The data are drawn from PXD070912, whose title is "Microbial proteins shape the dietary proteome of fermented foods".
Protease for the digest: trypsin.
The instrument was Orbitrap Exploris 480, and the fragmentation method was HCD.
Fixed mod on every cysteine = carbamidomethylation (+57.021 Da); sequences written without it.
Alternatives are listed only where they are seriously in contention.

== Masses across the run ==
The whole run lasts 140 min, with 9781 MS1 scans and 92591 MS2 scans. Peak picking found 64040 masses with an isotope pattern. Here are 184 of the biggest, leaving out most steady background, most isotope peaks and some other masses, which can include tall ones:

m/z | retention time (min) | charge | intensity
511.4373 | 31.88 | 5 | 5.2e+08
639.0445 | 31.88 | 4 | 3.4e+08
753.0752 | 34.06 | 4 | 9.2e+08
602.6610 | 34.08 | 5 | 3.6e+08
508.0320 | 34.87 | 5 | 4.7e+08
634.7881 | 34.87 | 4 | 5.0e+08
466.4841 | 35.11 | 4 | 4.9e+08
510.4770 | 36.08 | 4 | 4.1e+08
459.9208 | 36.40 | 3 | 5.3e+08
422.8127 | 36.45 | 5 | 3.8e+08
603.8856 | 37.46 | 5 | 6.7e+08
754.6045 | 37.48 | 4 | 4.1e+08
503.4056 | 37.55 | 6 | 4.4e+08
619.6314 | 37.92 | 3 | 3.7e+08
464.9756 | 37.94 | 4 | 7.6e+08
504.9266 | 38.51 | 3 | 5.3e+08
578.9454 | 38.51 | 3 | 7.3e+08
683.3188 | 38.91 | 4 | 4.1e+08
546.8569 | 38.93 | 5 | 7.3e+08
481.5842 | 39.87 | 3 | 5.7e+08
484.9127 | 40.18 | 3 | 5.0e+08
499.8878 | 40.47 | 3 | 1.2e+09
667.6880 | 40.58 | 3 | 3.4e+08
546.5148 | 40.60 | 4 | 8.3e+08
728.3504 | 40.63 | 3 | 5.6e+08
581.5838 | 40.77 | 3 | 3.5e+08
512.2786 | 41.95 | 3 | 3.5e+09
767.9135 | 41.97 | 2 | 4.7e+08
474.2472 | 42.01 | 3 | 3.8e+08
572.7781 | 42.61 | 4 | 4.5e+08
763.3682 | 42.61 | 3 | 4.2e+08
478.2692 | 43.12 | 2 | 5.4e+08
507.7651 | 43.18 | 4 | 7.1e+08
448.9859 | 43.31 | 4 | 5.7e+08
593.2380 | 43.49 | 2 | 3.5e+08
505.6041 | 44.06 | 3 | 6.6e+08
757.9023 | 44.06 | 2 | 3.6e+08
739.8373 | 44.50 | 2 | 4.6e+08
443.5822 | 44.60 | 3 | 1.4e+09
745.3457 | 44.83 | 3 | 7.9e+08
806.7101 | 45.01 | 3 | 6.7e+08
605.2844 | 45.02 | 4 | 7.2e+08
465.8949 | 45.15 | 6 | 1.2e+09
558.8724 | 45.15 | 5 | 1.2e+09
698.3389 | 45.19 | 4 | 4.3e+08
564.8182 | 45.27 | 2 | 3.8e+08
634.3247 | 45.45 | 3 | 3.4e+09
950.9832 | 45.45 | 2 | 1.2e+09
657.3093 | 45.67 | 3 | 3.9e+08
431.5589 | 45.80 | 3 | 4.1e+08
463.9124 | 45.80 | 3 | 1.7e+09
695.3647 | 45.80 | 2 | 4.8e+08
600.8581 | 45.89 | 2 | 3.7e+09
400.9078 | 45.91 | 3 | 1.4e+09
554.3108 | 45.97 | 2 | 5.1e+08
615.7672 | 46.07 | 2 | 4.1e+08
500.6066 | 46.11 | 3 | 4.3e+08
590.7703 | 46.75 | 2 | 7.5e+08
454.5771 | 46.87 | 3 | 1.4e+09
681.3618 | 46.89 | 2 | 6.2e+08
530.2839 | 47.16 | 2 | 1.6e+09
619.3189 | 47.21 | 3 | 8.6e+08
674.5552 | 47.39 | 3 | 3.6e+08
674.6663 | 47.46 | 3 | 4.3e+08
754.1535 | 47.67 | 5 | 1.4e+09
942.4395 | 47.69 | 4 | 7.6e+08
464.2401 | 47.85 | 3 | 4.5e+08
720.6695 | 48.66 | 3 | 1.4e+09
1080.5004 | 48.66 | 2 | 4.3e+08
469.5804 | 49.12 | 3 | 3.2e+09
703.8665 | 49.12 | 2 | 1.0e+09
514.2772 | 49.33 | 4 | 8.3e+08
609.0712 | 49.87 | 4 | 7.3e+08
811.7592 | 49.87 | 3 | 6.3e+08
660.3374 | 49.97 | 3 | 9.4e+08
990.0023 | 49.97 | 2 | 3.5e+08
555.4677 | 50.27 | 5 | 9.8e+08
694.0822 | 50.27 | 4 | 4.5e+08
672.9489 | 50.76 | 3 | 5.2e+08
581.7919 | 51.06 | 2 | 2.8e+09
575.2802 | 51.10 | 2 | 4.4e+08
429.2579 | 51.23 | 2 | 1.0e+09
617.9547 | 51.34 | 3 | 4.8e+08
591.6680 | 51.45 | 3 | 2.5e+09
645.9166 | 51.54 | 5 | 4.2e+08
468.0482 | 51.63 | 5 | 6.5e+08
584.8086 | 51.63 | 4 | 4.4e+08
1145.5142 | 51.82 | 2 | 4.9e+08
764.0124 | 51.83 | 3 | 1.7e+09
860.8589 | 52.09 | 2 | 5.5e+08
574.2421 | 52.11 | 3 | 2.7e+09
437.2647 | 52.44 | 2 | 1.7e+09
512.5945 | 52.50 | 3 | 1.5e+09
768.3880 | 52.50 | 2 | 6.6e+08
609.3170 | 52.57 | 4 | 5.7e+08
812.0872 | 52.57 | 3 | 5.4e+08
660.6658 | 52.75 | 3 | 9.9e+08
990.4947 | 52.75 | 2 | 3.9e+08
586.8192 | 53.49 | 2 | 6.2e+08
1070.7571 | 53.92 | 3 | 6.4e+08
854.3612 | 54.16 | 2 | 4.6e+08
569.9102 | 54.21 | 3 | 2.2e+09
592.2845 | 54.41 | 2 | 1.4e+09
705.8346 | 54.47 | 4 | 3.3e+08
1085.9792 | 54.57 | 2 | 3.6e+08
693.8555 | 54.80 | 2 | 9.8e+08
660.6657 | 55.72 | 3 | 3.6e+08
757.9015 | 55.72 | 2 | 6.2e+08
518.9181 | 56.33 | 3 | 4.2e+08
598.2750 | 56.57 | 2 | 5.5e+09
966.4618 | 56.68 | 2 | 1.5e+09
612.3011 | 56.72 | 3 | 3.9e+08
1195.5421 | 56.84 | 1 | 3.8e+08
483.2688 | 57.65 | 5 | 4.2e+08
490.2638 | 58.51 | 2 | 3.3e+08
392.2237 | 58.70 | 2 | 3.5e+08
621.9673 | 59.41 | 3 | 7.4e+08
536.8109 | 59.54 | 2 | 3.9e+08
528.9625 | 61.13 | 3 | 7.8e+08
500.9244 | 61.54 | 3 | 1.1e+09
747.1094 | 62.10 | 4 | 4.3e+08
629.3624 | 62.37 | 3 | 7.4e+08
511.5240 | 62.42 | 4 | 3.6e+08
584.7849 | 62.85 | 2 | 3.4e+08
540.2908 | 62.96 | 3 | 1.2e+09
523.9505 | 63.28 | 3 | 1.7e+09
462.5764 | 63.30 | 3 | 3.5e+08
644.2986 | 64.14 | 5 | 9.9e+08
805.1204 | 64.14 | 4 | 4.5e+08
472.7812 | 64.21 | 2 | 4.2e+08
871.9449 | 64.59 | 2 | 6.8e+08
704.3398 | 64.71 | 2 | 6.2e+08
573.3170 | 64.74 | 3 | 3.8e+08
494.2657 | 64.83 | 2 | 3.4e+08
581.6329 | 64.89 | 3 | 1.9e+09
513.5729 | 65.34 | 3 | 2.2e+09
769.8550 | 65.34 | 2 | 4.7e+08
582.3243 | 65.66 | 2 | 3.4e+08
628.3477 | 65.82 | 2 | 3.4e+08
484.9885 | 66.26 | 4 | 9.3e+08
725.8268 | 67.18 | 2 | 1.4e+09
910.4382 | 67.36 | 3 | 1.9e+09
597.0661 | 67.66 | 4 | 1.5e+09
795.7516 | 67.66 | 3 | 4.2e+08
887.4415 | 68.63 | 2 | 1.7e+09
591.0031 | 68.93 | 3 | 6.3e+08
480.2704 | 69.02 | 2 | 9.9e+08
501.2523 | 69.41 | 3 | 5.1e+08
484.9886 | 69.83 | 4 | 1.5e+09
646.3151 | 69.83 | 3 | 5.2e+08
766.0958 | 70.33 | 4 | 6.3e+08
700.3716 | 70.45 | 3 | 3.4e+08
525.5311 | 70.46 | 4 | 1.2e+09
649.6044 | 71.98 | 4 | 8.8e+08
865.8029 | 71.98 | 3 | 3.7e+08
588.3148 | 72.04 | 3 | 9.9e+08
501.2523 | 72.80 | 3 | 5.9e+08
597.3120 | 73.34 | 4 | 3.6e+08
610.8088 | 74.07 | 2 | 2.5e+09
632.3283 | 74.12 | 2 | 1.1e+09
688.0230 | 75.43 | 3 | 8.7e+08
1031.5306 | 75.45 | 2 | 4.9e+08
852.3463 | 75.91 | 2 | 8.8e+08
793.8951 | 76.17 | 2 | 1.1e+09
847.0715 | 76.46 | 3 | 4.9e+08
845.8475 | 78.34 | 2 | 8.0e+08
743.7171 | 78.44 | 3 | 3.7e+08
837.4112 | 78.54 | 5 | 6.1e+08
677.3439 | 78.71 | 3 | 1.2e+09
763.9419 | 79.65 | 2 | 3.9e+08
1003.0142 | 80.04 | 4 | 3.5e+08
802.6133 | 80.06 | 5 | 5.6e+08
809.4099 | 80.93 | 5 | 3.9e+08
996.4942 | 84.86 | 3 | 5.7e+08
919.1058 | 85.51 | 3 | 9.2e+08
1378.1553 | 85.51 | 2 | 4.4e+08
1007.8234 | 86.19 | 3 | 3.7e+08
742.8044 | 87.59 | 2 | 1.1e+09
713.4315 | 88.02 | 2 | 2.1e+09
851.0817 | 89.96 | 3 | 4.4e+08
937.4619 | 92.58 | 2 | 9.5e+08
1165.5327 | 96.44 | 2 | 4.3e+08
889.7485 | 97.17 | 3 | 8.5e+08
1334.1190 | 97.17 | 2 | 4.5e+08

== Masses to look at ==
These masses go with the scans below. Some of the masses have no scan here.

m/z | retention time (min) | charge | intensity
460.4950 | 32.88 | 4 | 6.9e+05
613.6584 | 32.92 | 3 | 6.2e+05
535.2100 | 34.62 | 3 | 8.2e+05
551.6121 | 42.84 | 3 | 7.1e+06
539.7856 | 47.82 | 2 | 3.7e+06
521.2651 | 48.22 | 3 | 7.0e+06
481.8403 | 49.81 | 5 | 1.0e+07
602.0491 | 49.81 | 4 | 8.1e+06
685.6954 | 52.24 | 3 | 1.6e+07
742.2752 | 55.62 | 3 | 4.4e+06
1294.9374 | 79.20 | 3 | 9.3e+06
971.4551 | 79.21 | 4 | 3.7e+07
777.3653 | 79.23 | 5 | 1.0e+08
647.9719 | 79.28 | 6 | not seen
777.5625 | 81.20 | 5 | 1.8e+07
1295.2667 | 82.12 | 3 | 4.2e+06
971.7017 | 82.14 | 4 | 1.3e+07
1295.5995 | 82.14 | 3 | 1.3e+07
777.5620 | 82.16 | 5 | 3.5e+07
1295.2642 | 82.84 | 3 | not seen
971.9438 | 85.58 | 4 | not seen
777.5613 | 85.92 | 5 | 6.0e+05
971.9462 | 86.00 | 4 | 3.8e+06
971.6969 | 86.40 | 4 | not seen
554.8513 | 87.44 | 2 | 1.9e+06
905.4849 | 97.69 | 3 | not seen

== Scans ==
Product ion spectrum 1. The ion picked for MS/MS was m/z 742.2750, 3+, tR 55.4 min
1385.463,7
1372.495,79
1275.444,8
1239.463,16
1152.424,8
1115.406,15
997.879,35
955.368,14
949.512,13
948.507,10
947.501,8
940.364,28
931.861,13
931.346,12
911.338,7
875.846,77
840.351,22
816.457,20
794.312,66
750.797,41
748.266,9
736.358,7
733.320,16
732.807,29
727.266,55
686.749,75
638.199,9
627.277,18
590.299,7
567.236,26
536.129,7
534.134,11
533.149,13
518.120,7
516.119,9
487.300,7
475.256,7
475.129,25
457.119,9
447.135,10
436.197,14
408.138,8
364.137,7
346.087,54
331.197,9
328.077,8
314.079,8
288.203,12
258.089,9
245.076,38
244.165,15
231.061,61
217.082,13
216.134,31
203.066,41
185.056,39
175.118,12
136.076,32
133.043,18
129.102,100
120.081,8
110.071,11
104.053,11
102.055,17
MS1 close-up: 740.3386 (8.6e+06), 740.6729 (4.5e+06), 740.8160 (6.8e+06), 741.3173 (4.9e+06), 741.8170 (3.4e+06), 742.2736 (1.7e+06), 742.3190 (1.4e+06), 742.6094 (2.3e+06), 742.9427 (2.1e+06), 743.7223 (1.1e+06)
Fragment ions:
y1 +R: 175.118
y3 +CT: 436.197
y4 +M: 567.236
y5 +C: 727.266
y5^2: 364.137
y6 +L: 840.351
y8 +CD: 1115.406
y9 +C: 1275.444
y10 +P: 1372.495
y10^2: 686.749
y11^2 +K: 750.797
y12^2 +S: 794.312
y13^2 +Y: 875.846
y14^2 +E: 940.364
y15^2 +D: 997.879
b2 +DD: 231.061
b3 +D: 346.087
b4 +E: 475.129
b5 +Y: 638.199
b11: 1385.463
b3-H2O: 328.077
b4-H2O: 457.119
a2: 203.066
a4: 447.135
internal SK: 216.134
internal DE-CO: 217.082
internal DE: 245.076
internal PC: 258.089
internal DEY: 408.138
internal PCCD: 533.149
imm(E): 102.055
imm(M): 104.053
imm(C(cam)): 133.043
imm(Y): 136.076
Peptide matches:
1. DDDEYSKPCCDLCMCTR (confidence 99%)

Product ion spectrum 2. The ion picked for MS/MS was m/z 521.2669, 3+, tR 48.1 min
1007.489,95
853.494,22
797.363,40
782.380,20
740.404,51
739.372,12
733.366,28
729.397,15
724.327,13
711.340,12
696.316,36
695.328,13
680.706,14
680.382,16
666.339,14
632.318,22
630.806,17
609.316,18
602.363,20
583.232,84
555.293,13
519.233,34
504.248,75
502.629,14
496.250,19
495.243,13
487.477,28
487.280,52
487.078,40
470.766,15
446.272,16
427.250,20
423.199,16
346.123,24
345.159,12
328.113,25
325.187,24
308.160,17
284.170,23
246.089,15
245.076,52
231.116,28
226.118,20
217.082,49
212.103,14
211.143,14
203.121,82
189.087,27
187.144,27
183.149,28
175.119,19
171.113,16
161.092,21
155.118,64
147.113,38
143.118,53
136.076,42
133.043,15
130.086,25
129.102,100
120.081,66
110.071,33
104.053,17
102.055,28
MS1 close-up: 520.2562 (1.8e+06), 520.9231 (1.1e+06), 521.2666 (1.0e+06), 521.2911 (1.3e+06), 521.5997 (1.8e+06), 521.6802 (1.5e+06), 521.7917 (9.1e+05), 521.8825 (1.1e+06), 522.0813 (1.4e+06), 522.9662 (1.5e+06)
Fragment ions:
y1 +K: 147.113
y2 +H: 284.170
y4 +PD: 496.250
y6 +TN: 711.340
y7 +A: 782.380
y9 +PQ: 1007.489
y9^2: 504.248
y11^2 +PL: 609.316
y12^2 +N: 666.339
b2 +VM: 231.116
b3 +N: 345.159
b5 +PL: 555.293
y1-H2O: 129.102
y1-NH3: 130.086
y9-H2O^2: 495.243
a2: 203.121
internal NPL: 325.187
imm(M): 104.053
imm(H): 110.071
Peptide matches:
1. VMNPLPQATNPDHK (confidence 99%)

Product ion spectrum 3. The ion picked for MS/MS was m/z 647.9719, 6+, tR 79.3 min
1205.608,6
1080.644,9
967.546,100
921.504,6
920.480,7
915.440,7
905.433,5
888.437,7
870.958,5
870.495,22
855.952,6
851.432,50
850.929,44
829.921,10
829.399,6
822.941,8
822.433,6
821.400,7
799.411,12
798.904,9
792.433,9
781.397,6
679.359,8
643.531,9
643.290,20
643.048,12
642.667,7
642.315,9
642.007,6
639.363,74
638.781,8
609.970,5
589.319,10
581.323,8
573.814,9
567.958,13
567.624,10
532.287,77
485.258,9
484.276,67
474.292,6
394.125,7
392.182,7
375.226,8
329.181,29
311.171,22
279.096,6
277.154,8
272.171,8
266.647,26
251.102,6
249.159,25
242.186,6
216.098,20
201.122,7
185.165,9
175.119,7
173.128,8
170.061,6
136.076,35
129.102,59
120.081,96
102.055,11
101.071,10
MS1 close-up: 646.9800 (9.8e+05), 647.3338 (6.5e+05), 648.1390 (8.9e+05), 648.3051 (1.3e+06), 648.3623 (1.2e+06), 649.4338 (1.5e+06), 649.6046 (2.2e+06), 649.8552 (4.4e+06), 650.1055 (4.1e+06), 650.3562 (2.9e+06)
Fragment ions:
y1 +R: 175.119
y2 +P: 272.171
y4 +PY: 532.287
y4^2: 266.647
y5 +F: 679.359
b2 +IY: 277.154
b3 +D: 392.182
a2: 249.159
internal DYD: 394.125
imm(E): 102.055
imm(F): 120.081
imm(Y): 136.076
Peptide matches:
1. IYDYDVYNDLGDPDKGENHARPVLGGNDTFPYPR (confidence 60%)

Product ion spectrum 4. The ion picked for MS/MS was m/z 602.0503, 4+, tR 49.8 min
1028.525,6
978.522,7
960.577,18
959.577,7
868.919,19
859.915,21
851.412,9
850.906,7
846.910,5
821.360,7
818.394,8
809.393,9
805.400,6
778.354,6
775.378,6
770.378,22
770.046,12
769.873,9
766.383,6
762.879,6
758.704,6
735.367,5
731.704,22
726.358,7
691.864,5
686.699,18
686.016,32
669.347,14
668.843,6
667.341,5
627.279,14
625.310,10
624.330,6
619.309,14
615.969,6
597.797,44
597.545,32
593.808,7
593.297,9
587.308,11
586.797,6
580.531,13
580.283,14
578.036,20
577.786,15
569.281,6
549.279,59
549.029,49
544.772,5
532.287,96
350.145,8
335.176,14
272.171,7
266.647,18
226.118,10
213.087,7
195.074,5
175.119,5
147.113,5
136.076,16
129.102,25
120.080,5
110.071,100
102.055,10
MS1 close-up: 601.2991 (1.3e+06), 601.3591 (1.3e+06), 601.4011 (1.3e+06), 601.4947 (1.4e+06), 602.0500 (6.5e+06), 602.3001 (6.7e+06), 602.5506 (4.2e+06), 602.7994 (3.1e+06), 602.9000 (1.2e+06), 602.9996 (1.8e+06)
Fragment ions:
y1 +R: 175.119
y2 +P: 272.171
y4 +PY: 532.287
y4^2: 266.647
y5 +H: 669.347
y5^2: 335.176
y19^2: 1028.525
y19^3: 686.016
y20^3 +H: 731.704
y20^4: 549.029
y21^3 +D: 770.046
b2 +PD: 213.087
b3 +H: 350.145
b16^2: 818.394
b17^2 +T: 868.919
b18^3 +H: 625.310
y11-NH3^2: 577.786
b2-H2O: 195.074
b16-H2O^2: 809.393
b17-H2O^2: 859.915
p-H2O^4: 597.545
p-NH3^4: 597.797
imm(E): 102.055
imm(H): 110.071
imm(F): 120.080
imm(Y): 136.076
y20^4 M+1: 549.279
y21^3 M+1: 770.378
Peptide matches:
1. PDHGENFARPILGGSSTHPYPR (confidence 90%)

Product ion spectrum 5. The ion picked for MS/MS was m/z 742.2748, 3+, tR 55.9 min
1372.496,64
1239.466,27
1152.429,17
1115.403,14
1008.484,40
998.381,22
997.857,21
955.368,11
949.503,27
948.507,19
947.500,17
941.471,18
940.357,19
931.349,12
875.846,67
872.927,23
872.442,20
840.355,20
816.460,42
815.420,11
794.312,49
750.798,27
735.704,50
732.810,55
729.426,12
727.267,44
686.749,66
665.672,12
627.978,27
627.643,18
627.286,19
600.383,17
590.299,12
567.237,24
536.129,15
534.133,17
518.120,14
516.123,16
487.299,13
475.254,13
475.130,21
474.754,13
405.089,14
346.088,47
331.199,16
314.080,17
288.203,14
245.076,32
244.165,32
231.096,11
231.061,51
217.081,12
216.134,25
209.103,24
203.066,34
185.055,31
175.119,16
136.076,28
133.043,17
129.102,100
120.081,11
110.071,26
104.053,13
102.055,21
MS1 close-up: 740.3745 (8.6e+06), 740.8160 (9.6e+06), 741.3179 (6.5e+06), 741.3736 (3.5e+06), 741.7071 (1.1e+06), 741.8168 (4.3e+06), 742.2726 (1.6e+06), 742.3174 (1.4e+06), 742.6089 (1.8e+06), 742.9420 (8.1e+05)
Same precursor as scan 1 and at about the same time. Shared peaks include scan 1's y6, y8, y10, y10^2, y11^2, y12^2, y13^2 and y14^2.
Fragment ions:
y1 +R: 175.119
y4 +MCT: 567.237
y5 +C: 727.267
y6 +L: 840.355
y8 +CD: 1115.403
y10 +PC: 1372.496
y10^2: 686.749
y11^2 +K: 750.798
y12^2 +S: 794.312
y13^2 +Y: 875.846
y14^2 +E: 940.357
b2 +DD: 231.061
b3 +D: 346.088
b4 +E: 475.130
a2: 203.066
imm(E): 102.055
imm(M): 104.053
imm(C(cam)): 133.043
imm(Y): 136.076
Peptide matches:
1. DDDEYSKPCCDLCMCTR (confidence 99%)

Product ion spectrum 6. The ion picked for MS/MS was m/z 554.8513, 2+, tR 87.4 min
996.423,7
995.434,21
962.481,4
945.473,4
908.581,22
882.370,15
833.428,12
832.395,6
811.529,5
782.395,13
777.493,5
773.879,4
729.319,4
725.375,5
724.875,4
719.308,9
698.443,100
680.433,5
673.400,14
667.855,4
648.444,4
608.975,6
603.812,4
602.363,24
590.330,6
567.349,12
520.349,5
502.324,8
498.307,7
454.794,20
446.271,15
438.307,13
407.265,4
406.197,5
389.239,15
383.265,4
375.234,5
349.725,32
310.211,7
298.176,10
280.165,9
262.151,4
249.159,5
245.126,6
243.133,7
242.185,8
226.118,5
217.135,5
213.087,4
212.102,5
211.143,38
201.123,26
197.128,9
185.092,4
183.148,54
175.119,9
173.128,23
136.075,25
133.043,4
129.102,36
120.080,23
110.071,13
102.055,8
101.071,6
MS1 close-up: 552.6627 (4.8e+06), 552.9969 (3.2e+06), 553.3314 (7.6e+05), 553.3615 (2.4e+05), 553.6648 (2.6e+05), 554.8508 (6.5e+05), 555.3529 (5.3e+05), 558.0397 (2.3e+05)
Fragment ions:
y3 +KEI: 389.239
y4 +L: 502.324
y6 +PV: 698.443
y6^2: 349.725
y7 +L: 811.529
y8 +P: 908.581
y8^2: 454.794
y9^2 +S: 498.307
b2 +IS: 201.123
b3 +P: 298.176
y2-H2O: 243.133
y6-H2O: 680.433
b3-H2O: 280.165
a2: 173.128
internal LPV: 310.211
internal PLPV: 407.265
internal PVLK: 438.307
internal PLPVL: 520.349
internal PVLKE: 567.349
internal PLPVLK: 648.444
imm(E): 102.055
Peptide matches:
1. ISPLPVLKEI (confidence 50%)
2. ISPIPVLKEI (confidence 50%)

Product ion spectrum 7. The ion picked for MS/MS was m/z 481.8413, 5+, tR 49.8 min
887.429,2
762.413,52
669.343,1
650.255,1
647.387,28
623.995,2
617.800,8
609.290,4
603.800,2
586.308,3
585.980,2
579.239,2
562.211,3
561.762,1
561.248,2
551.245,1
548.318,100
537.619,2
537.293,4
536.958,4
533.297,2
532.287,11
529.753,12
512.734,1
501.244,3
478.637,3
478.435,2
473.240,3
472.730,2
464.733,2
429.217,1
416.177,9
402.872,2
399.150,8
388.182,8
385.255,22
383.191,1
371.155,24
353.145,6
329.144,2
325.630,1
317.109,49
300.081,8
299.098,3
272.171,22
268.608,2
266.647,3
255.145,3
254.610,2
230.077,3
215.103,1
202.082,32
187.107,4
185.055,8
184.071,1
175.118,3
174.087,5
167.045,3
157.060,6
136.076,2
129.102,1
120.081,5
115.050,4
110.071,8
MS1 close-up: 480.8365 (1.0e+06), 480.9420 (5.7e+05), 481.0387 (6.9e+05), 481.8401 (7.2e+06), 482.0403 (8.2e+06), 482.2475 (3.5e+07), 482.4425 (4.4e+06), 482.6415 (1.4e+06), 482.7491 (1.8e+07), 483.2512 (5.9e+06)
Same neutral mass as scan 4, at another charge and at about the same time. Shared peaks include scan 4's y1, y2, y4, y4^2 and y5.
Fragment ions:
y1 +R: 175.118
y2 +P: 272.171
y4 +PY: 532.287
y4^2: 266.647
y5 +H: 669.343
y7^2 +ST: 429.217
y8^2 +S: 472.730
y9^2 +G: 501.244
y10^2 +G: 529.753
y15^3: 536.958
y16^3 +F: 585.980
y17^3 +N: 623.995
b5^2: 268.608
b6 +N: 650.255
b6^2: 325.630
b9^2 +FAR: 512.734
b11^2 +PI: 617.800
y2-NH3: 255.145
b11-NH3^2: 609.290
p-NH3^5: 478.435
internal GGS-H2O: 184.071
internal GGS: 202.082
imm(H): 110.071
imm(F): 120.081
imm(Y): 136.076
p-NH3^5 M+1: 478.637
y15^3 M+1: 537.293
Peptide matches:
1. PDHGENFARPILGGSSTHPYPR (confidence 99%)

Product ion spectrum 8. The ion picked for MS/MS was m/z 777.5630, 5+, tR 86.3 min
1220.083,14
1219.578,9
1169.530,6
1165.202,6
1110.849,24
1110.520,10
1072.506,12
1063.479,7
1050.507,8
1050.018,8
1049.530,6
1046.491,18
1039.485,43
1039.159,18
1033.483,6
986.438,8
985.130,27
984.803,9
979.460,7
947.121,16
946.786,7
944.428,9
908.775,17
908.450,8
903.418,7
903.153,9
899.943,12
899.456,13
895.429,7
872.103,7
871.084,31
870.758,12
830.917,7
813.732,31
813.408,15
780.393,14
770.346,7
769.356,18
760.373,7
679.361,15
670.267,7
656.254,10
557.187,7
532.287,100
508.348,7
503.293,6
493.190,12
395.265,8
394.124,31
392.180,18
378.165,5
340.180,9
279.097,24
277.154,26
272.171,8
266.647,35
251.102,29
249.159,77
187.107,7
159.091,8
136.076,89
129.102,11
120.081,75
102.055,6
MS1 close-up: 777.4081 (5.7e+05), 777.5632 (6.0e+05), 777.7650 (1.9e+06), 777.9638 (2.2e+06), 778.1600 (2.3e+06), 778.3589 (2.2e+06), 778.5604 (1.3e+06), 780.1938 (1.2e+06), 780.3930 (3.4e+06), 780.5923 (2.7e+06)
Fragment ions:
y2 +PR: 272.171
y4 +PY: 532.287
y4^2: 266.647
y5 +F: 679.361
y5^2: 340.180
y6 +T: 780.393
y7 +D: 895.429
y15^2: 830.917
y16^2 +H: 899.456
y22^2: 1219.578
y22^3: 813.408
y24^3 +GD: 870.758
y25^3 +L: 908.450
y26^3 +D: 946.786
y27^3 +N: 984.803
y28^3 +Y: 1039.159
y30^3 +DV: 1110.520
b2 +IY: 277.154
b3 +D: 392.180
b5 +YD: 670.267
b6 +V: 769.356
a2: 249.159
internal YD-CO: 251.102
internal YD: 279.097
internal YDV: 378.165
internal DYD: 394.124
internal DYDV: 493.190
internal YDYD: 557.187
imm(E): 102.055
imm(F): 120.081
imm(Y): 136.076
y26^3 M+1: 947.121
y27^3 M+1: 985.130
y28^3 M+1: 1039.485
y30^3 M+1: 1110.849
y22^2 M+1: 1220.083
Peptide matches:
1. IYDYDVYNDLGDPDKGENHARPVLGGN(deam)DTFPYPR (confidence 85%)

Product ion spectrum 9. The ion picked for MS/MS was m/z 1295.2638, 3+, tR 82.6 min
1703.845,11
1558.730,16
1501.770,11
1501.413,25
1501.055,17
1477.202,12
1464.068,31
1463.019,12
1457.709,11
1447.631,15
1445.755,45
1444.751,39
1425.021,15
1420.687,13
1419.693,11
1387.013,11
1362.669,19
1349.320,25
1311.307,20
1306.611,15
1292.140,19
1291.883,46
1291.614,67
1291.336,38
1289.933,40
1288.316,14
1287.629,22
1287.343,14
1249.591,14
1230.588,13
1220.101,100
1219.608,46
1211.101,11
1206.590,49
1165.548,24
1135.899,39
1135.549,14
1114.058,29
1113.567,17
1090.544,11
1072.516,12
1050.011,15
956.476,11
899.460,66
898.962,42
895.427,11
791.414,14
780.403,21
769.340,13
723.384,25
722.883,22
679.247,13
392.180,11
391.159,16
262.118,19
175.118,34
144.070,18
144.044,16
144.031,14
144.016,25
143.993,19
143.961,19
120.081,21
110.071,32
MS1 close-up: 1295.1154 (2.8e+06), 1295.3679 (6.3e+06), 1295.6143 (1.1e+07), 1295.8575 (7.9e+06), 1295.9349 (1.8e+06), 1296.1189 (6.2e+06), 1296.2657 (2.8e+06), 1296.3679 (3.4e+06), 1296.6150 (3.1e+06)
The same neutral mass as scan 8, at another charge, but 4 min earlier. A modification may sit on another residue here, which would move the fragments between the two sites. The peaks in common include that scan's b3, b6, y6 and y7.
Fragment ions:
y1 +R: 175.118
y6: 780.403
y7 +D: 895.427
y16^2: 898.962
y17^2 +N(deam): 956.476
y20^2 +KGE: 1113.567
y22^2 +PD: 1219.608
y26^2: 1419.693
b3 +IYD: 392.180
b6 +YDV: 769.340
y22-NH3^2: 1211.101
imm(H): 110.071
imm(F): 120.081
y16^2 M+1: 899.460
y22^2 M+1: 1220.101
Peptide matches:
1. IYDYDVYNDLGDPDKGEN(deam)HARPVLGGNDTFPYPR (confidence 65%)
2. IYDYDVYNDLGDPDKGENHARPVLGGN(deam)DTFPYPR (confidence 25%)

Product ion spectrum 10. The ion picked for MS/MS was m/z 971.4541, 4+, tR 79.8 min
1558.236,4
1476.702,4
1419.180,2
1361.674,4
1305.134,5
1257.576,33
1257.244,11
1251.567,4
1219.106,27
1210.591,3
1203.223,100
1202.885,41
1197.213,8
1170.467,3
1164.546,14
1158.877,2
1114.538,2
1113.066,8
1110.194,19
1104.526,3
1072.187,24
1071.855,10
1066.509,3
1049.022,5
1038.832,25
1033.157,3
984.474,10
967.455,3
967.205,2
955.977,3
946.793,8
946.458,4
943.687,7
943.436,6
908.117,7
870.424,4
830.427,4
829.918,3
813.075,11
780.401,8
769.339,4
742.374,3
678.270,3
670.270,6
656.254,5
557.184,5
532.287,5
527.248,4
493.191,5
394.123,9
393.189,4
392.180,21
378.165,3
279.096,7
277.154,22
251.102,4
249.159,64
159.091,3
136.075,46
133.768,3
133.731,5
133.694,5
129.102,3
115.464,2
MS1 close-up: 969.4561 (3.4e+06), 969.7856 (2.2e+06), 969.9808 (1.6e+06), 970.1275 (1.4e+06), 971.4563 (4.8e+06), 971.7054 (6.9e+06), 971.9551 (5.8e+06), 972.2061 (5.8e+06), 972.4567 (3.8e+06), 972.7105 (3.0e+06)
Relative to scan 8, the neutral mass is about 0.99 Da lighter. Shared peaks include scan 8's b2, b3, b5, b6, y4 and y6. Shifted by that mass, divided by the ion's charge: scan 8's y15^2 to 830.427, y22^2 to 1219.106, y22^3 to 813.075, y24^3 to 870.424, y25^3 to 908.117.
Fragment ions:
y4: 532.287
y6 +TF: 780.401
y9 +GND: 1066.509
y15^2: 830.427
y17^2 +NH: 955.977
y19^2 +GE: 1049.022
y20^2 +K: 1113.066
y20^3: 742.374
y22^2 +PD: 1219.106
y22^3: 813.075
y24^2 +GD: 1305.134
y24^3: 870.424
y25^2 +L: 1361.674
y25^3: 908.117
y26^2 +D: 1419.180
y26^3: 946.458
y27^3 +N: 984.474
y28^3 +Y: 1038.832
y29^3 +V: 1071.855
y30^3 +D: 1110.194
y31^3 +Y: 1164.546
y32^3 +D: 1202.885
y33^3 +Y: 1257.244
b2 +IY: 277.154
b3 +D: 392.180
b5 +YD: 670.270
b6 +V: 769.339
y22-NH3^2: 1210.591
a2: 249.159
p-NH3^4: 967.205
internal YD-CO: 251.102
internal YD: 279.096
internal YDV: 378.165
internal DYD: 394.123
internal DYDV: 493.191
internal PDKGE: 527.248
internal YDYD: 557.184
imm(Y): 136.075
y26^3 M+1: 946.793
p-NH3^4 M+1: 967.455
y29^3 M+1: 1072.187
y32^3 M+1: 1203.223
y33^3 M+1: 1257.576
Peptide matches:
1. IYDYDVYNDLGDPDKGENHARPVLGGNDTFPYPR (confidence 99%)

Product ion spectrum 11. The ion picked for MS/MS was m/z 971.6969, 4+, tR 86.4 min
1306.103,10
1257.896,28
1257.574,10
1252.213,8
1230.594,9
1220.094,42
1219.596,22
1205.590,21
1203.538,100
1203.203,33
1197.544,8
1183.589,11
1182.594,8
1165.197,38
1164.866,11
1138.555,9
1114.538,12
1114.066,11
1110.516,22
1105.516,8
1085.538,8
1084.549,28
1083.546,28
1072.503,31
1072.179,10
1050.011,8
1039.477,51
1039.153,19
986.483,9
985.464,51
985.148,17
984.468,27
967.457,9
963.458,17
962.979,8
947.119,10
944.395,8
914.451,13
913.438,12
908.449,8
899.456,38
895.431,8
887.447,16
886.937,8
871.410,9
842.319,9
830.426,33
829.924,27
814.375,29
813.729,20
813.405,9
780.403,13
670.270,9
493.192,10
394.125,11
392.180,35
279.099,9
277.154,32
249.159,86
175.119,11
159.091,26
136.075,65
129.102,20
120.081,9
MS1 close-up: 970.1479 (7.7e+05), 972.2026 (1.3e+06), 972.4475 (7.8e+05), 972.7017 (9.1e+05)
Fragment ions:
y1 +R: 175.119
y6: 780.403
y7 +D: 895.431
y16^2: 899.456
y22^2: 1219.596
y22^3: 813.405
y25^3 +LGD: 908.449
y28^3 +YND: 1039.153
y29^3 +V: 1072.179
y30^3 +D: 1110.516
y31^3 +Y: 1164.866
y32^3 +D: 1203.203
y33^3 +Y: 1257.574
b2 +IY: 277.154
b3 +D: 392.180
b5 +YD: 670.270
a2: 249.159
internal DYD: 394.125
internal DYDV: 493.192
imm(F): 120.081
imm(Y): 136.075
y31^3 M+1: 1165.197
y32^3 M+1: 1203.538
y22^2 M+1: 1220.094
Peptide matches:
1. IYDYDVYNDLGDPDKGENHARPVLGGN(deam)DTFPYPR (confidence 45%)
2. IYDYDVYNDLGDPDKGEN(deam)HARPVLGGNDTFPYPR (confidence 25%)

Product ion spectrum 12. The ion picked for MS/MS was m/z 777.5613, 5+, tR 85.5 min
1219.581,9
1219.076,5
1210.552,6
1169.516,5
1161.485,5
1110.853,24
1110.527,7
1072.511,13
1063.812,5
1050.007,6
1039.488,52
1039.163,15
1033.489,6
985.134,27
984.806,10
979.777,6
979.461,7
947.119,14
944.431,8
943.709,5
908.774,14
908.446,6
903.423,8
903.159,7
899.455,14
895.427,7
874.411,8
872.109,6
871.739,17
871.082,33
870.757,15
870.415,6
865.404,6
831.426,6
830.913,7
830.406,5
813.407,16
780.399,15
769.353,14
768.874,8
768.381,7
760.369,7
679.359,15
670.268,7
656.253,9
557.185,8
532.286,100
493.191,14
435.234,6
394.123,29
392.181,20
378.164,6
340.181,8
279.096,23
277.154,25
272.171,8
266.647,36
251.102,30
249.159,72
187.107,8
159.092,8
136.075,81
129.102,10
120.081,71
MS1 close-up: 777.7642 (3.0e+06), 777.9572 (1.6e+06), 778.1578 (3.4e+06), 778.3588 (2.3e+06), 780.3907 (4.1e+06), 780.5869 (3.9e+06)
The same precursor as scan 8. The peaks in common include scan 8's y16^2, y22^2, y22^3, y24^3, y25^3, y27^3, y28^3 and y30^3.
Fragment ions:
y2 +PR: 272.171
y3 +Y: 435.234
y4 +P: 532.286
y4^2: 266.647
y5 +F: 679.359
y5^2: 340.181
y6 +T: 780.399
y7 +D: 895.427
y15^2: 830.913
y16^2 +H: 899.455
y22^2: 1219.581
y22^3: 813.407
y24^3 +GD: 870.757
y25^3 +L: 908.446
y27^3 +ND: 984.806
y28^3 +Y: 1039.163
y30^3 +DV: 1110.527
b2 +IY: 277.154
b3 +D: 392.181
b5 +YD: 670.268
b6 +V: 769.353
b9 +YND: 1161.485
a2: 249.159
internal YD-CO: 251.102
internal YD: 279.096
internal YDV: 378.164
internal DYD: 394.123
internal DYDV: 493.191
internal YDYD: 557.185
imm(F): 120.081
imm(Y): 136.075
y25^3 M+1: 908.774
y27^3 M+1: 985.134
y30^3 M+1: 1110.853
Peptide matches:
1. IYDYDVYNDLGDPDKGENHARPVLGGN(deam)DTFPYPR (confidence 85%)

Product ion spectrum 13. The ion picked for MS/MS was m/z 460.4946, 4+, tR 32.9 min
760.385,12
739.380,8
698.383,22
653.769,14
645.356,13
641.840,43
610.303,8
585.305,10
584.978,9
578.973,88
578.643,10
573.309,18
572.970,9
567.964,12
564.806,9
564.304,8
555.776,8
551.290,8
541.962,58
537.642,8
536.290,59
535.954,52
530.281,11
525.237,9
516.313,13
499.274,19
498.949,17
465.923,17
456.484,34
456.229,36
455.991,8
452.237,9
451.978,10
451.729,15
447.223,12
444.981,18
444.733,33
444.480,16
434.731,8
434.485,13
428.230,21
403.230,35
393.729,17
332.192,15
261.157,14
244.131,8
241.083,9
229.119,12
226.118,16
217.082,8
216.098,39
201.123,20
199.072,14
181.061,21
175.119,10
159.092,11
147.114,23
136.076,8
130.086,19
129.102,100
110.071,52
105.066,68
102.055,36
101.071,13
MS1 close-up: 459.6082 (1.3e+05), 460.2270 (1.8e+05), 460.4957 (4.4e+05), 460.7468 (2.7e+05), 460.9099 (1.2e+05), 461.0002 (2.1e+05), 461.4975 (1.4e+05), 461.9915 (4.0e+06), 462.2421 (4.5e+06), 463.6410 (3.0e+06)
Fragment ions:
y1 +K: 147.114
y2 +N: 261.157
y3 +A: 332.192
y4 +A: 403.230
y5 +I: 516.313
y6 +E: 645.356
y7 +D: 760.385
y10^2 +EKK: 573.309
y11^2 +H: 641.840
y11^3: 428.230
y12^2 +I: 698.383
y12^3: 465.923
y13^3 +V: 498.949
y14^3 +E: 541.962
b2 +SQ: 216.098
y1-H2O: 129.102
y1-NH3: 130.086
y2-NH3: 244.131
y10-H2O^2: 564.304
y10-NH3^2: 564.806
b2-NH3: 199.072
p-H2O^4: 455.991
imm(Q): 101.071
imm(E): 102.055
imm(H): 110.071
Peptide matches:
1. SQEVIHEKKDEIAANK (confidence 99%)

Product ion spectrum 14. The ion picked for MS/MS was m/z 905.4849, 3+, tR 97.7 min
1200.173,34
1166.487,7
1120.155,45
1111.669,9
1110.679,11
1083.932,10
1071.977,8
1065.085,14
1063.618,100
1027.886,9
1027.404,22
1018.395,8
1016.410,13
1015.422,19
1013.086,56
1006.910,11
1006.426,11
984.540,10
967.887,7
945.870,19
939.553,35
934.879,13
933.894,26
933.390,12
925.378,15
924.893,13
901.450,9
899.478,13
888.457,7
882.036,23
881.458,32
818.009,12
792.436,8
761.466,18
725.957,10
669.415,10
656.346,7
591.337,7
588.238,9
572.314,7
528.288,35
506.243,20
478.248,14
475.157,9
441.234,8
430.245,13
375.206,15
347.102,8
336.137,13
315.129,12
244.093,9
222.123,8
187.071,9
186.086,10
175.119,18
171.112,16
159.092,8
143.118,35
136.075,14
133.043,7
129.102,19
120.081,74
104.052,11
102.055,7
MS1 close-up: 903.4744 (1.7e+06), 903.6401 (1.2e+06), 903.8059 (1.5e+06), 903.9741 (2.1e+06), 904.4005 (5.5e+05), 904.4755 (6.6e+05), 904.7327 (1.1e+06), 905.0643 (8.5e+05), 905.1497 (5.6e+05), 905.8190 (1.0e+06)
Fragment ions:
y1 +R: 175.119
y10: 1110.679
y12^2 +RA: 669.415
y13^2 +L: 725.957
y14^2 +A: 761.466
y15^2 +L: 818.009
y16^2 +Q: 882.036
y17^2 +D: 939.553
y18^2 +F: 1013.086
y19^2 +T: 1063.618
y20^2 +L: 1120.155
y21^2 +C: 1200.173
b3 +AGG: 186.086
b4 +E: 315.129
b5 +C: 475.157
b6 +L: 588.238
b9-H2O: 933.390
p-NH3^3: 899.478
internal LG-CO: 143.118
internal LG: 171.112
internal GE: 187.071
internal DQ: 244.093
internal GEC: 347.102
imm(E): 102.055
imm(F): 120.081
imm(C(cam)): 133.043
Peptide matches:
1. AGGECLTFDQLALRAPLGQNTVLLR selected as M+1 (confidence 90%)

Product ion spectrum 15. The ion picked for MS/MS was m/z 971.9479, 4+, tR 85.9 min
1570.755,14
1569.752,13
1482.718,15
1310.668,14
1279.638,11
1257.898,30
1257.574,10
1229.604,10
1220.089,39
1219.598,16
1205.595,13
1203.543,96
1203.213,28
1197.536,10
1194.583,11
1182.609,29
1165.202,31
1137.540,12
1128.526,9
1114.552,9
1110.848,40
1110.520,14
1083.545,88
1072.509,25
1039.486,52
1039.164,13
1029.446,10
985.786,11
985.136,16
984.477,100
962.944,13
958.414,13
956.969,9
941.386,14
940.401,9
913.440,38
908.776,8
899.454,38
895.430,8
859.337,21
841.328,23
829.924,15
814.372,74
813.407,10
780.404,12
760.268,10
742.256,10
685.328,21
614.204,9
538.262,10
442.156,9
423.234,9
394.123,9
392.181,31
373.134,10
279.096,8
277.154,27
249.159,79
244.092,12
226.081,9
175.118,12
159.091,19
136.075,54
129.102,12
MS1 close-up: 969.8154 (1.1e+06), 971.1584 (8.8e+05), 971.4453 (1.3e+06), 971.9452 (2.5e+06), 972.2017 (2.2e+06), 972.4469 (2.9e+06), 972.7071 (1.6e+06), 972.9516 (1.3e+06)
Compared with scan 8, this peptide measures about 0.98 Da heavier. Shared peaks include scan 8's b2, b3, y6, y7 and y16^2. Shifted by that mass, divided by the ion's charge: that scan's y22^2 to 1220.089, y25^3 to 908.776, y27^3 to 985.136, y28^3 to 1039.486, y30^3 to 1110.848.
Fragment ions:
y1 +R: 175.118
y6: 780.404
y7 +D: 895.430
y16^2: 899.454
y17^2 +N(deam): 956.969
y22^2: 1220.089
y25^3 +LGD: 908.776
y27^3 +ND: 985.136
y28^3 +Y: 1039.486
y29^3 +V: 1072.509
y30^3 +D: 1110.848
y31^3 +Y: 1165.202
y32^3 +D: 1203.543
y33^3 +Y: 1257.898
b2 +IY: 277.154
b3 +D: 392.181
a2: 249.159
internal YD: 279.096
internal DYD: 394.123
imm(Y): 136.075
Peptide matches:
1. IYDYDVYNDLGDPDKGEN(deam)HARPVLGGN(deam)DTFPYPR (confidence 80%)

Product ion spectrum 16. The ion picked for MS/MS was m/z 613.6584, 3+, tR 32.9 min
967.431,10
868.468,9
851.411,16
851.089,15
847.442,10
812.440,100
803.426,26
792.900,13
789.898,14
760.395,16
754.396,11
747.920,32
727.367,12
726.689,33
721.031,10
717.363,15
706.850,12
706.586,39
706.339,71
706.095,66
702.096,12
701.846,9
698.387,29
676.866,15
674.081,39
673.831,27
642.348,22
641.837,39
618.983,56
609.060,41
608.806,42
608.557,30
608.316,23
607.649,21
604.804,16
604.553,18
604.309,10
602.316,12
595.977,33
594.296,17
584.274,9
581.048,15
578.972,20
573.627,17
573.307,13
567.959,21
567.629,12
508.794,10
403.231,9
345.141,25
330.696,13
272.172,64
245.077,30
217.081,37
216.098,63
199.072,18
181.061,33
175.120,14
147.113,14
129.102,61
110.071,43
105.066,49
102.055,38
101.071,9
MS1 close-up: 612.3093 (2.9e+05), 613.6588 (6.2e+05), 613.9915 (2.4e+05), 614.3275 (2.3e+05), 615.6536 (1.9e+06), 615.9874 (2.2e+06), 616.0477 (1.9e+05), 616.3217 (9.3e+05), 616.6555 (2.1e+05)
The same neutral mass as scan 13, in a different charge state and at about the same time. Shared peaks include scan 13's b2, y1, y4, y7, y10^2, y11^2 and y12^2.
Fragment ions:
y1 +K: 147.113
y4 +AAN: 403.231
y7 +DEI: 760.395
y9^2 +KK: 508.794
y10^2 +E: 573.307
y11^2 +H: 641.837
y12^2 +I: 698.387
y13^2 +V: 747.920
y14^2 +E: 812.440
b2 +SQ: 216.098
b3 +E: 345.141
b13^2: 754.396
b14^2 +A: 789.898
y1-H2O: 129.102
y14-H2O^2: 803.426
b2-NH3: 199.072
p-H2O^3: 607.649
imm(Q): 101.071
imm(E): 102.055
imm(H): 110.071
Peptide matches:
1. SQEVIHEKKDEIAANK (confidence 99%)

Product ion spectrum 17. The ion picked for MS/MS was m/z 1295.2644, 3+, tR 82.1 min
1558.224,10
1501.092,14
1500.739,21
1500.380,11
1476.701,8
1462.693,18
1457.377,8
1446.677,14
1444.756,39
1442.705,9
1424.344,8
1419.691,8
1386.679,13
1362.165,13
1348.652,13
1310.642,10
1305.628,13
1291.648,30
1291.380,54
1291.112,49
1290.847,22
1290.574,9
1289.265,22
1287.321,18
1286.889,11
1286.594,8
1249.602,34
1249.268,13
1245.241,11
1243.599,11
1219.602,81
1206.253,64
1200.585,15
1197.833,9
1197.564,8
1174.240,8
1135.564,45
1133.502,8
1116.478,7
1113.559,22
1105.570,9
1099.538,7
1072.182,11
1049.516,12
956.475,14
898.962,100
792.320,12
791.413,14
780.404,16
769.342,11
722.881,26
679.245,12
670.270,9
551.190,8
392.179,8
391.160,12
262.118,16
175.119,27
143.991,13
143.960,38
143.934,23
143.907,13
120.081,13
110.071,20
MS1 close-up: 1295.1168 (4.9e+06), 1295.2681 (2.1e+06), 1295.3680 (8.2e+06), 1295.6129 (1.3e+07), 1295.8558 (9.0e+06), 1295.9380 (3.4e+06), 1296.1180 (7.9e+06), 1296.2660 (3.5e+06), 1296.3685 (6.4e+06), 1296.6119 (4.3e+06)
Same neutral mass as scan 12, at another charge, but 3 min earlier. A modification may sit on another residue here, which would move the fragments between the two sites. Recurring here: scan 12's b3, b5, b6, y6 and y22^2.
Fragment ions:
y1 +R: 175.119
y6: 780.404
y16^2: 898.962
y17^2 +N(deam): 956.475
y19^2 +GE: 1049.516
y20^2 +K: 1113.559
y22^2 +PD: 1219.602
y24^2 +GD: 1305.628
y25^2 +L: 1362.165
y26^2 +D: 1419.691
y27^2 +N: 1476.701
y28^2 +Y: 1558.224
b3 +IYD: 392.179
b5 +YD: 670.270
b6 +V: 769.342
p-H2O^3: 1289.265
imm(H): 110.071
imm(F): 120.081
Peptide matches:
1. IYDYDVYNDLGDPDKGEN(deam)HARPVLGGNDTFPYPR (confidence 85%)

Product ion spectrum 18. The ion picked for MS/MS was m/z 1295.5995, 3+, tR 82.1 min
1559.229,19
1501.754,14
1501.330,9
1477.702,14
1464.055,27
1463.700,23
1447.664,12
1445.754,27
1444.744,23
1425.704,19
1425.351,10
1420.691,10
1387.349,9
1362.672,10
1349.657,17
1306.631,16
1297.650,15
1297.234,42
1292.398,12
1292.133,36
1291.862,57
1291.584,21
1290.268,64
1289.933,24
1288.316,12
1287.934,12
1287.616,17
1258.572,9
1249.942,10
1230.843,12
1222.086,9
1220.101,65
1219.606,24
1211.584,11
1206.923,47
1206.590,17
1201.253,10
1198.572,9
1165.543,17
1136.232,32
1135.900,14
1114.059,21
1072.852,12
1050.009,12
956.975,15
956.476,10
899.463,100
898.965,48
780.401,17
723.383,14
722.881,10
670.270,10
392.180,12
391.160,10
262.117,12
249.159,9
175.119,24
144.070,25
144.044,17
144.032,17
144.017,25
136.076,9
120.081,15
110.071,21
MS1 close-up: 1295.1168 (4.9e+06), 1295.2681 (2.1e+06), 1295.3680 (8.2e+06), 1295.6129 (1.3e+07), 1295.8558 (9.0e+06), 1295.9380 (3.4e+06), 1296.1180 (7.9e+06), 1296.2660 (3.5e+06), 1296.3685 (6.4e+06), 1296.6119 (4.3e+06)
Against scan 8, the neutral mass is about 1.00 Da heavier. Recurring here: that scan's b3, b5, y6 and y16^2. Moved by the same mass, divided by the ion's charge: scan 8's y22^2 to 1220.101.
Fragment ions:
y1 +R: 175.119
y6: 780.401
y16^2: 899.463
y17^2 +N(deam): 956.975
y19^2 +GE: 1050.009
y20^2 +K: 1114.059
y22^2 +PD: 1220.101
y25^2 +LGD: 1362.672
b3 +IYD: 392.180
b5 +YD: 670.270
y11-H2O: 1219.606
y22-NH3^2: 1211.584
a2: 249.159
p-NH3^3: 1289.933
imm(H): 110.071
imm(F): 120.081
imm(Y): 136.076
p-NH3^3 M+1: 1290.268
Peptide matches:
1. IYDYDVYNDLGDPDKGEN(deam)HARPVLGGN(deam)DTFPYPR (confidence 85%)

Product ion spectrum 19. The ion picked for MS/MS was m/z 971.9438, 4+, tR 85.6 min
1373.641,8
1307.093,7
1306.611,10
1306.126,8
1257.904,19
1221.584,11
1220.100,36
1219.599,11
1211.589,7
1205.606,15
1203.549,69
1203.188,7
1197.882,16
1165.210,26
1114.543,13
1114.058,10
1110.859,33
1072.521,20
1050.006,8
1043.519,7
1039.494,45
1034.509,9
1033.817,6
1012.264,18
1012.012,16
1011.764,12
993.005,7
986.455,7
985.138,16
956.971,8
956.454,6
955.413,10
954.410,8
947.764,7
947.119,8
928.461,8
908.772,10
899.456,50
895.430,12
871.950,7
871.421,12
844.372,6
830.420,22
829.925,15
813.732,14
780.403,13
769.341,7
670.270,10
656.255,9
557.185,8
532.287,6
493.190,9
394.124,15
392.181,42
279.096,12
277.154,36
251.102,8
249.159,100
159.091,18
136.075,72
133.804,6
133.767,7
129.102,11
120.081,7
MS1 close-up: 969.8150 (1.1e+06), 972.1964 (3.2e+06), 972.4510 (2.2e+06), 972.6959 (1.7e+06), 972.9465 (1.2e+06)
The same neutral mass as scan 18, in a different charge state, but 3 min later. Shared peaks include that scan's b3, b5, y6, y16^2, y17^2, y19^2, y20^2 and y22^2.
Fragment ions:
y4: 532.287
y6 +TF: 780.403
y7 +D: 895.430
y16^2: 899.456
y17^2 +N(deam): 956.971
y19^2 +GE: 1050.006
y20^2 +K: 1114.058
y22^2 +PD: 1220.100
y22^3: 813.732
y24^2 +GD: 1306.126
y25^3 +L: 908.772
y26^3 +D: 947.119
y27^3 +N: 985.138
y28^3 +Y: 1039.494
y29^3 +V: 1072.521
y30^3 +D: 1110.859
y31^3 +Y: 1165.210
y32^3 +D: 1203.549
y33^3 +Y: 1257.904
b2 +IY: 277.154
b3 +D: 392.181
b5 +YD: 670.270
b6 +V: 769.341
y22-NH3^2: 1211.589
a2: 249.159
internal YD-CO: 251.102
internal YD: 279.096
internal DYD: 394.124
imm(F): 120.081
imm(Y): 136.075
Peptide matches:
1. IYDYDVYNDLGDPDKGEN(deam)HARPVLGGN(deam)DTFPYPR (confidence 98%)

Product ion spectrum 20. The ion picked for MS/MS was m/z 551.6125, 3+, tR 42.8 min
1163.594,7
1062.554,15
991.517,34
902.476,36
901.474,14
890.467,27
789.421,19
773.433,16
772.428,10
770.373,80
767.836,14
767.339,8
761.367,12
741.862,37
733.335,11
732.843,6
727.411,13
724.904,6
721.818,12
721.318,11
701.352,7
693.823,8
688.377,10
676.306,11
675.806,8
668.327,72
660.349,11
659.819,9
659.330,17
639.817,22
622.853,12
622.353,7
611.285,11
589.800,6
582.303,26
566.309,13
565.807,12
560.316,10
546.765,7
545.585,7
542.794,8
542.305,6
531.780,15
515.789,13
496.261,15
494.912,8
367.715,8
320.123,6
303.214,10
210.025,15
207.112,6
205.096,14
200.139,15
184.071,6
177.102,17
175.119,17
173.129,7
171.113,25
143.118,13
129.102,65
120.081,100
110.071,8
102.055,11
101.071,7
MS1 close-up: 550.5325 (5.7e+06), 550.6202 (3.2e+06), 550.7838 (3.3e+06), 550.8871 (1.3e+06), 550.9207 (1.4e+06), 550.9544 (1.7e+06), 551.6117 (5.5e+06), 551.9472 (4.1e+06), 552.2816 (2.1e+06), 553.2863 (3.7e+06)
Fragment ions:
y1 +R: 175.119
y2 +K: 303.214
y4 +QE: 560.316
y5 +Q: 688.377
y6 +T: 789.421
y7 +T: 890.467
y8 +T: 991.517
y8^2: 496.261
y9 +A: 1062.554
y9^2: 531.780
y10 +T: 1163.594
y10^2: 582.303
y11^2 +D: 639.817
y12^2 +G: 668.327
y13^2 +F: 741.862
y13^3: 494.912
y14^2 +G: 770.373
b2 +LG: 171.113
y4-H2O: 542.305
y12-NH3^2: 659.819
y14-H2O^2: 761.367
a2: 143.118
internal GF-CO: 177.102
internal GF: 205.096
internal FGD: 320.123
imm(Q): 101.071
imm(E): 102.055
imm(F): 120.081
Peptide matches:
1. LGFGDTATTTQQEKR (confidence 99%)

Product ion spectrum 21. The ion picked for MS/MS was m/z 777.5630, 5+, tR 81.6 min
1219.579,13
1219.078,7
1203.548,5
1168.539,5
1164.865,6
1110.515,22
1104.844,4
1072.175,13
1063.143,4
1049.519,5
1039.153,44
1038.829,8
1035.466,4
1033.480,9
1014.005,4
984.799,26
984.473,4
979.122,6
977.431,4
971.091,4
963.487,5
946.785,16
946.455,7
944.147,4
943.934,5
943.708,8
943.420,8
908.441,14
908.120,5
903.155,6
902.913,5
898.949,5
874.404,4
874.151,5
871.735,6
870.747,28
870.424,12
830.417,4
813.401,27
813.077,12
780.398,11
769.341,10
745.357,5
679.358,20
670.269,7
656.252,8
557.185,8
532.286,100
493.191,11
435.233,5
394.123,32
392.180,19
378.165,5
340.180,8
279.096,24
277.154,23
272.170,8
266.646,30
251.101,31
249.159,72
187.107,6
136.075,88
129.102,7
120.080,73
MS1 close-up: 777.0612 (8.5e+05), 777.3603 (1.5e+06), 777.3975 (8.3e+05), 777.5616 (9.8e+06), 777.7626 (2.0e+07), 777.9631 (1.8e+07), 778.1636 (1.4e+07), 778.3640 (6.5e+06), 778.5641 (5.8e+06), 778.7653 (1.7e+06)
The same precursor as scan 8, but 5 min earlier. A modification may sit on another residue here, which would move the fragments between the two sites. Recurring here: scan 8's y6, y22^3, y24^3, y25^3, y26^3, y27^3, y28^3 and y30^3.
Fragment ions:
y2 +PR: 272.170
y3 +Y: 435.233
y4 +P: 532.286
y4^2: 266.646
y5 +F: 679.358
y5^2: 340.180
y6 +T: 780.398
y22^3: 813.401
y24^3 +GD: 870.747
y25^3 +L: 908.441
y26^3 +D: 946.785
y27^3 +N: 984.799
y28^3 +Y: 1039.153
y29^3 +V: 1072.175
y30^3 +D: 1110.515
y31^3 +Y: 1164.865
b2 +IY: 277.154
b3 +D: 392.180
b5 +YD: 670.269
b6 +V: 769.341
b28^3: 1035.466
a2: 249.159
internal YD-CO: 251.101
internal YD: 279.096
internal YDV: 378.165
internal DYD: 394.123
internal DYDV: 493.191
internal YDYD: 557.185
imm(F): 120.080
imm(Y): 136.075
Peptide matches:
1. IYDYDVYNDLGDPDKGEN(deam)HARPVLGGNDTFPYPR (confidence 70%)
2. IYDYDVYNDLGDPDKGENHARPVLGGN(deam)DTFPYPR (confidence 10%)
3. IYDYDVYN(deam)DLGDPDKGENHARPVLGGNDTFPYPR (confidence 5%)

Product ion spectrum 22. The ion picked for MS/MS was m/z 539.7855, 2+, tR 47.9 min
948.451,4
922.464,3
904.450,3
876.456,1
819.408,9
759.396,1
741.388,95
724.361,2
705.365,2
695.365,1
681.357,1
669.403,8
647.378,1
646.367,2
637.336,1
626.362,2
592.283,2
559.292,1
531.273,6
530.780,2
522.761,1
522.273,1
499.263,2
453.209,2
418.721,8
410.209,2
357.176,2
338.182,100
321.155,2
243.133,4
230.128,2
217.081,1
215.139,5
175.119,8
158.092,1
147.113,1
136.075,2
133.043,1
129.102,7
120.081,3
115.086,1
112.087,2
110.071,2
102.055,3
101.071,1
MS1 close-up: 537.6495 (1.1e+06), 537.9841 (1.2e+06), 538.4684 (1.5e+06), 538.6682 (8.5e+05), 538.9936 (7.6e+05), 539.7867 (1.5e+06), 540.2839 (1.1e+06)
Fragment ions:
y1 +R: 175.119
y2 +Y: 338.182
y3 +D: 453.209
y6^2 +NLR: 418.721
b2 +LE: 243.133
b3 +N: 357.176
b5 +LR: 626.362
b6 +D: 741.388
b7 +Y: 904.450
y1-NH3: 158.092
y2-NH3: 321.155
y4-NH3: 592.283
y5-NH3: 705.365
y6-NH3: 819.408
y6-NH3^2: 410.209
y7-NH3: 948.451
b6-NH3: 724.361
a2: 215.139
a7: 876.456
p-H2O^2: 530.780
p-NH3^2: 531.273
internal NLRD: 499.263
imm(E): 102.055
imm(R-NH3): 112.087
imm(Y): 136.075
Peptide matches:
1. LENLRDYR (confidence 98%)

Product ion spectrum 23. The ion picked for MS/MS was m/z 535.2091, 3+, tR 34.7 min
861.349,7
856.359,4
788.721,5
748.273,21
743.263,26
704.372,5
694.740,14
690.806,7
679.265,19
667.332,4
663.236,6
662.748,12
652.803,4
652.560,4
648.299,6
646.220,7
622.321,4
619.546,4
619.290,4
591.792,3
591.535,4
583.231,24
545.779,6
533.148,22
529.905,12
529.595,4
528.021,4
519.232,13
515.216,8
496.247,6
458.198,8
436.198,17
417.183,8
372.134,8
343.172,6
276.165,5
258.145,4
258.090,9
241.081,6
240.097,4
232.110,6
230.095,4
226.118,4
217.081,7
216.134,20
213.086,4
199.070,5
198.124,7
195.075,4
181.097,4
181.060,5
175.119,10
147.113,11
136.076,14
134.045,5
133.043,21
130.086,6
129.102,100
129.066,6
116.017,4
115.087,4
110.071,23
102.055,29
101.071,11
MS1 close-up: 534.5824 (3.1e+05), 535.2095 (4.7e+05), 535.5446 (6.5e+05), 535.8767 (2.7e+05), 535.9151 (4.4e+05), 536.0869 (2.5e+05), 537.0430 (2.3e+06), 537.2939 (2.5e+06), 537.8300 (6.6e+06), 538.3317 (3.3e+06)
Fragment ions:
y1 +R: 175.119
y2 +T: 276.165
y3 +C: 436.198
y4 +M(ox): 583.231
y5 +C: 743.263
y5^2: 372.134
y6 +L: 856.359
y9^2 +CCD: 646.220
y10^2 +P: 694.740
b2 +SK: 216.134
b6: 748.273
b7 +L: 861.349
y4-CH4SO: 519.232
y5-CH4SO: 679.265
y10-CH4SO^2: 662.748
b2-H2O: 198.124
internal PCCD: 533.148
imm(C(cam)): 133.043
imm(C(cam)) M+1: 134.045
Peptide matches:
1. SKPCCDLCM(ox)CTR (confidence 99%)

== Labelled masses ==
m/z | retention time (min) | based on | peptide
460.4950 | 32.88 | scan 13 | SQEVIHEKKDEIAANK
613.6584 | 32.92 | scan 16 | SQEVIHEKKDEIAANK
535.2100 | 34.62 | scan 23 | SKPCCDLCM(ox)CTR
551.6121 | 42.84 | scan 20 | LGFGDTATTTQQEKR
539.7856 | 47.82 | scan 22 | LENLRDYR
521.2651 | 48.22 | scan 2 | VMNPLPQATNPDHK
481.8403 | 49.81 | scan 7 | PDHGENFARPILGGSSTHPYPR
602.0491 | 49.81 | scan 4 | PDHGENFARPILGGSSTHPYPR
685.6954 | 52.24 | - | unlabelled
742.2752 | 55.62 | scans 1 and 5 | DDDEYSKPCCDLCMCTR
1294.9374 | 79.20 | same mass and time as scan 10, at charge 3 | IYDYDVYNDLGDPDKGENHARPVLGGNDTFPYPR
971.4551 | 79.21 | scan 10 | IYDYDVYNDLGDPDKGENHARPVLGGNDTFPYPR
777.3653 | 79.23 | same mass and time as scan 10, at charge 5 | IYDYDVYNDLGDPDKGENHARPVLGGNDTFPYPR
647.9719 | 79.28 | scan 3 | IYDYDVYNDLGDPDKGENHARPVLGGNDTFPYPR (uncertain)
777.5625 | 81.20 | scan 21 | IYDYDVYNDLGDPDKGEN(deam)HARPVLGGNDTFPYPR (site uncertain)
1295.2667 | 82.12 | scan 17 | IYDYDVYNDLGDPDKGEN(deam)HARPVLGGNDTFPYPR
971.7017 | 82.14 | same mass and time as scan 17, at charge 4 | IYDYDVYNDLGDPDKGEN(deam)HARPVLGGNDTFPYPR
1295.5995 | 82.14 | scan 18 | IYDYDVYNDLGDPDKGEN(deam)HARPVLGGN(deam)DTFPYPR
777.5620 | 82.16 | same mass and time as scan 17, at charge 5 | IYDYDVYNDLGDPDKGEN(deam)HARPVLGGNDTFPYPR
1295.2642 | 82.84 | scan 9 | IYDYDVYNDLGDPDKGEN(deam)HARPVLGGNDTFPYPR (site uncertain)
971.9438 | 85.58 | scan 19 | IYDYDVYNDLGDPDKGEN(deam)HARPVLGGN(deam)DTFPYPR
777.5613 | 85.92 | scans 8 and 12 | IYDYDVYNDLGDPDKGENHARPVLGGN(deam)DTFPYPR
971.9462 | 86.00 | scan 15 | IYDYDVYNDLGDPDKGEN(deam)HARPVLGGN(deam)DTFPYPR (uncertain)
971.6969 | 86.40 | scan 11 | IYDYDVYNDLGDPDKGENHARPVLGGN(deam)DTFPYPR (only a guess)
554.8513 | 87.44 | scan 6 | ISPLPVLKEI (I or L uncertain)
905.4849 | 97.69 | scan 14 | AGGECLTFDQLALRAPLGQNTVLLR selected as M+1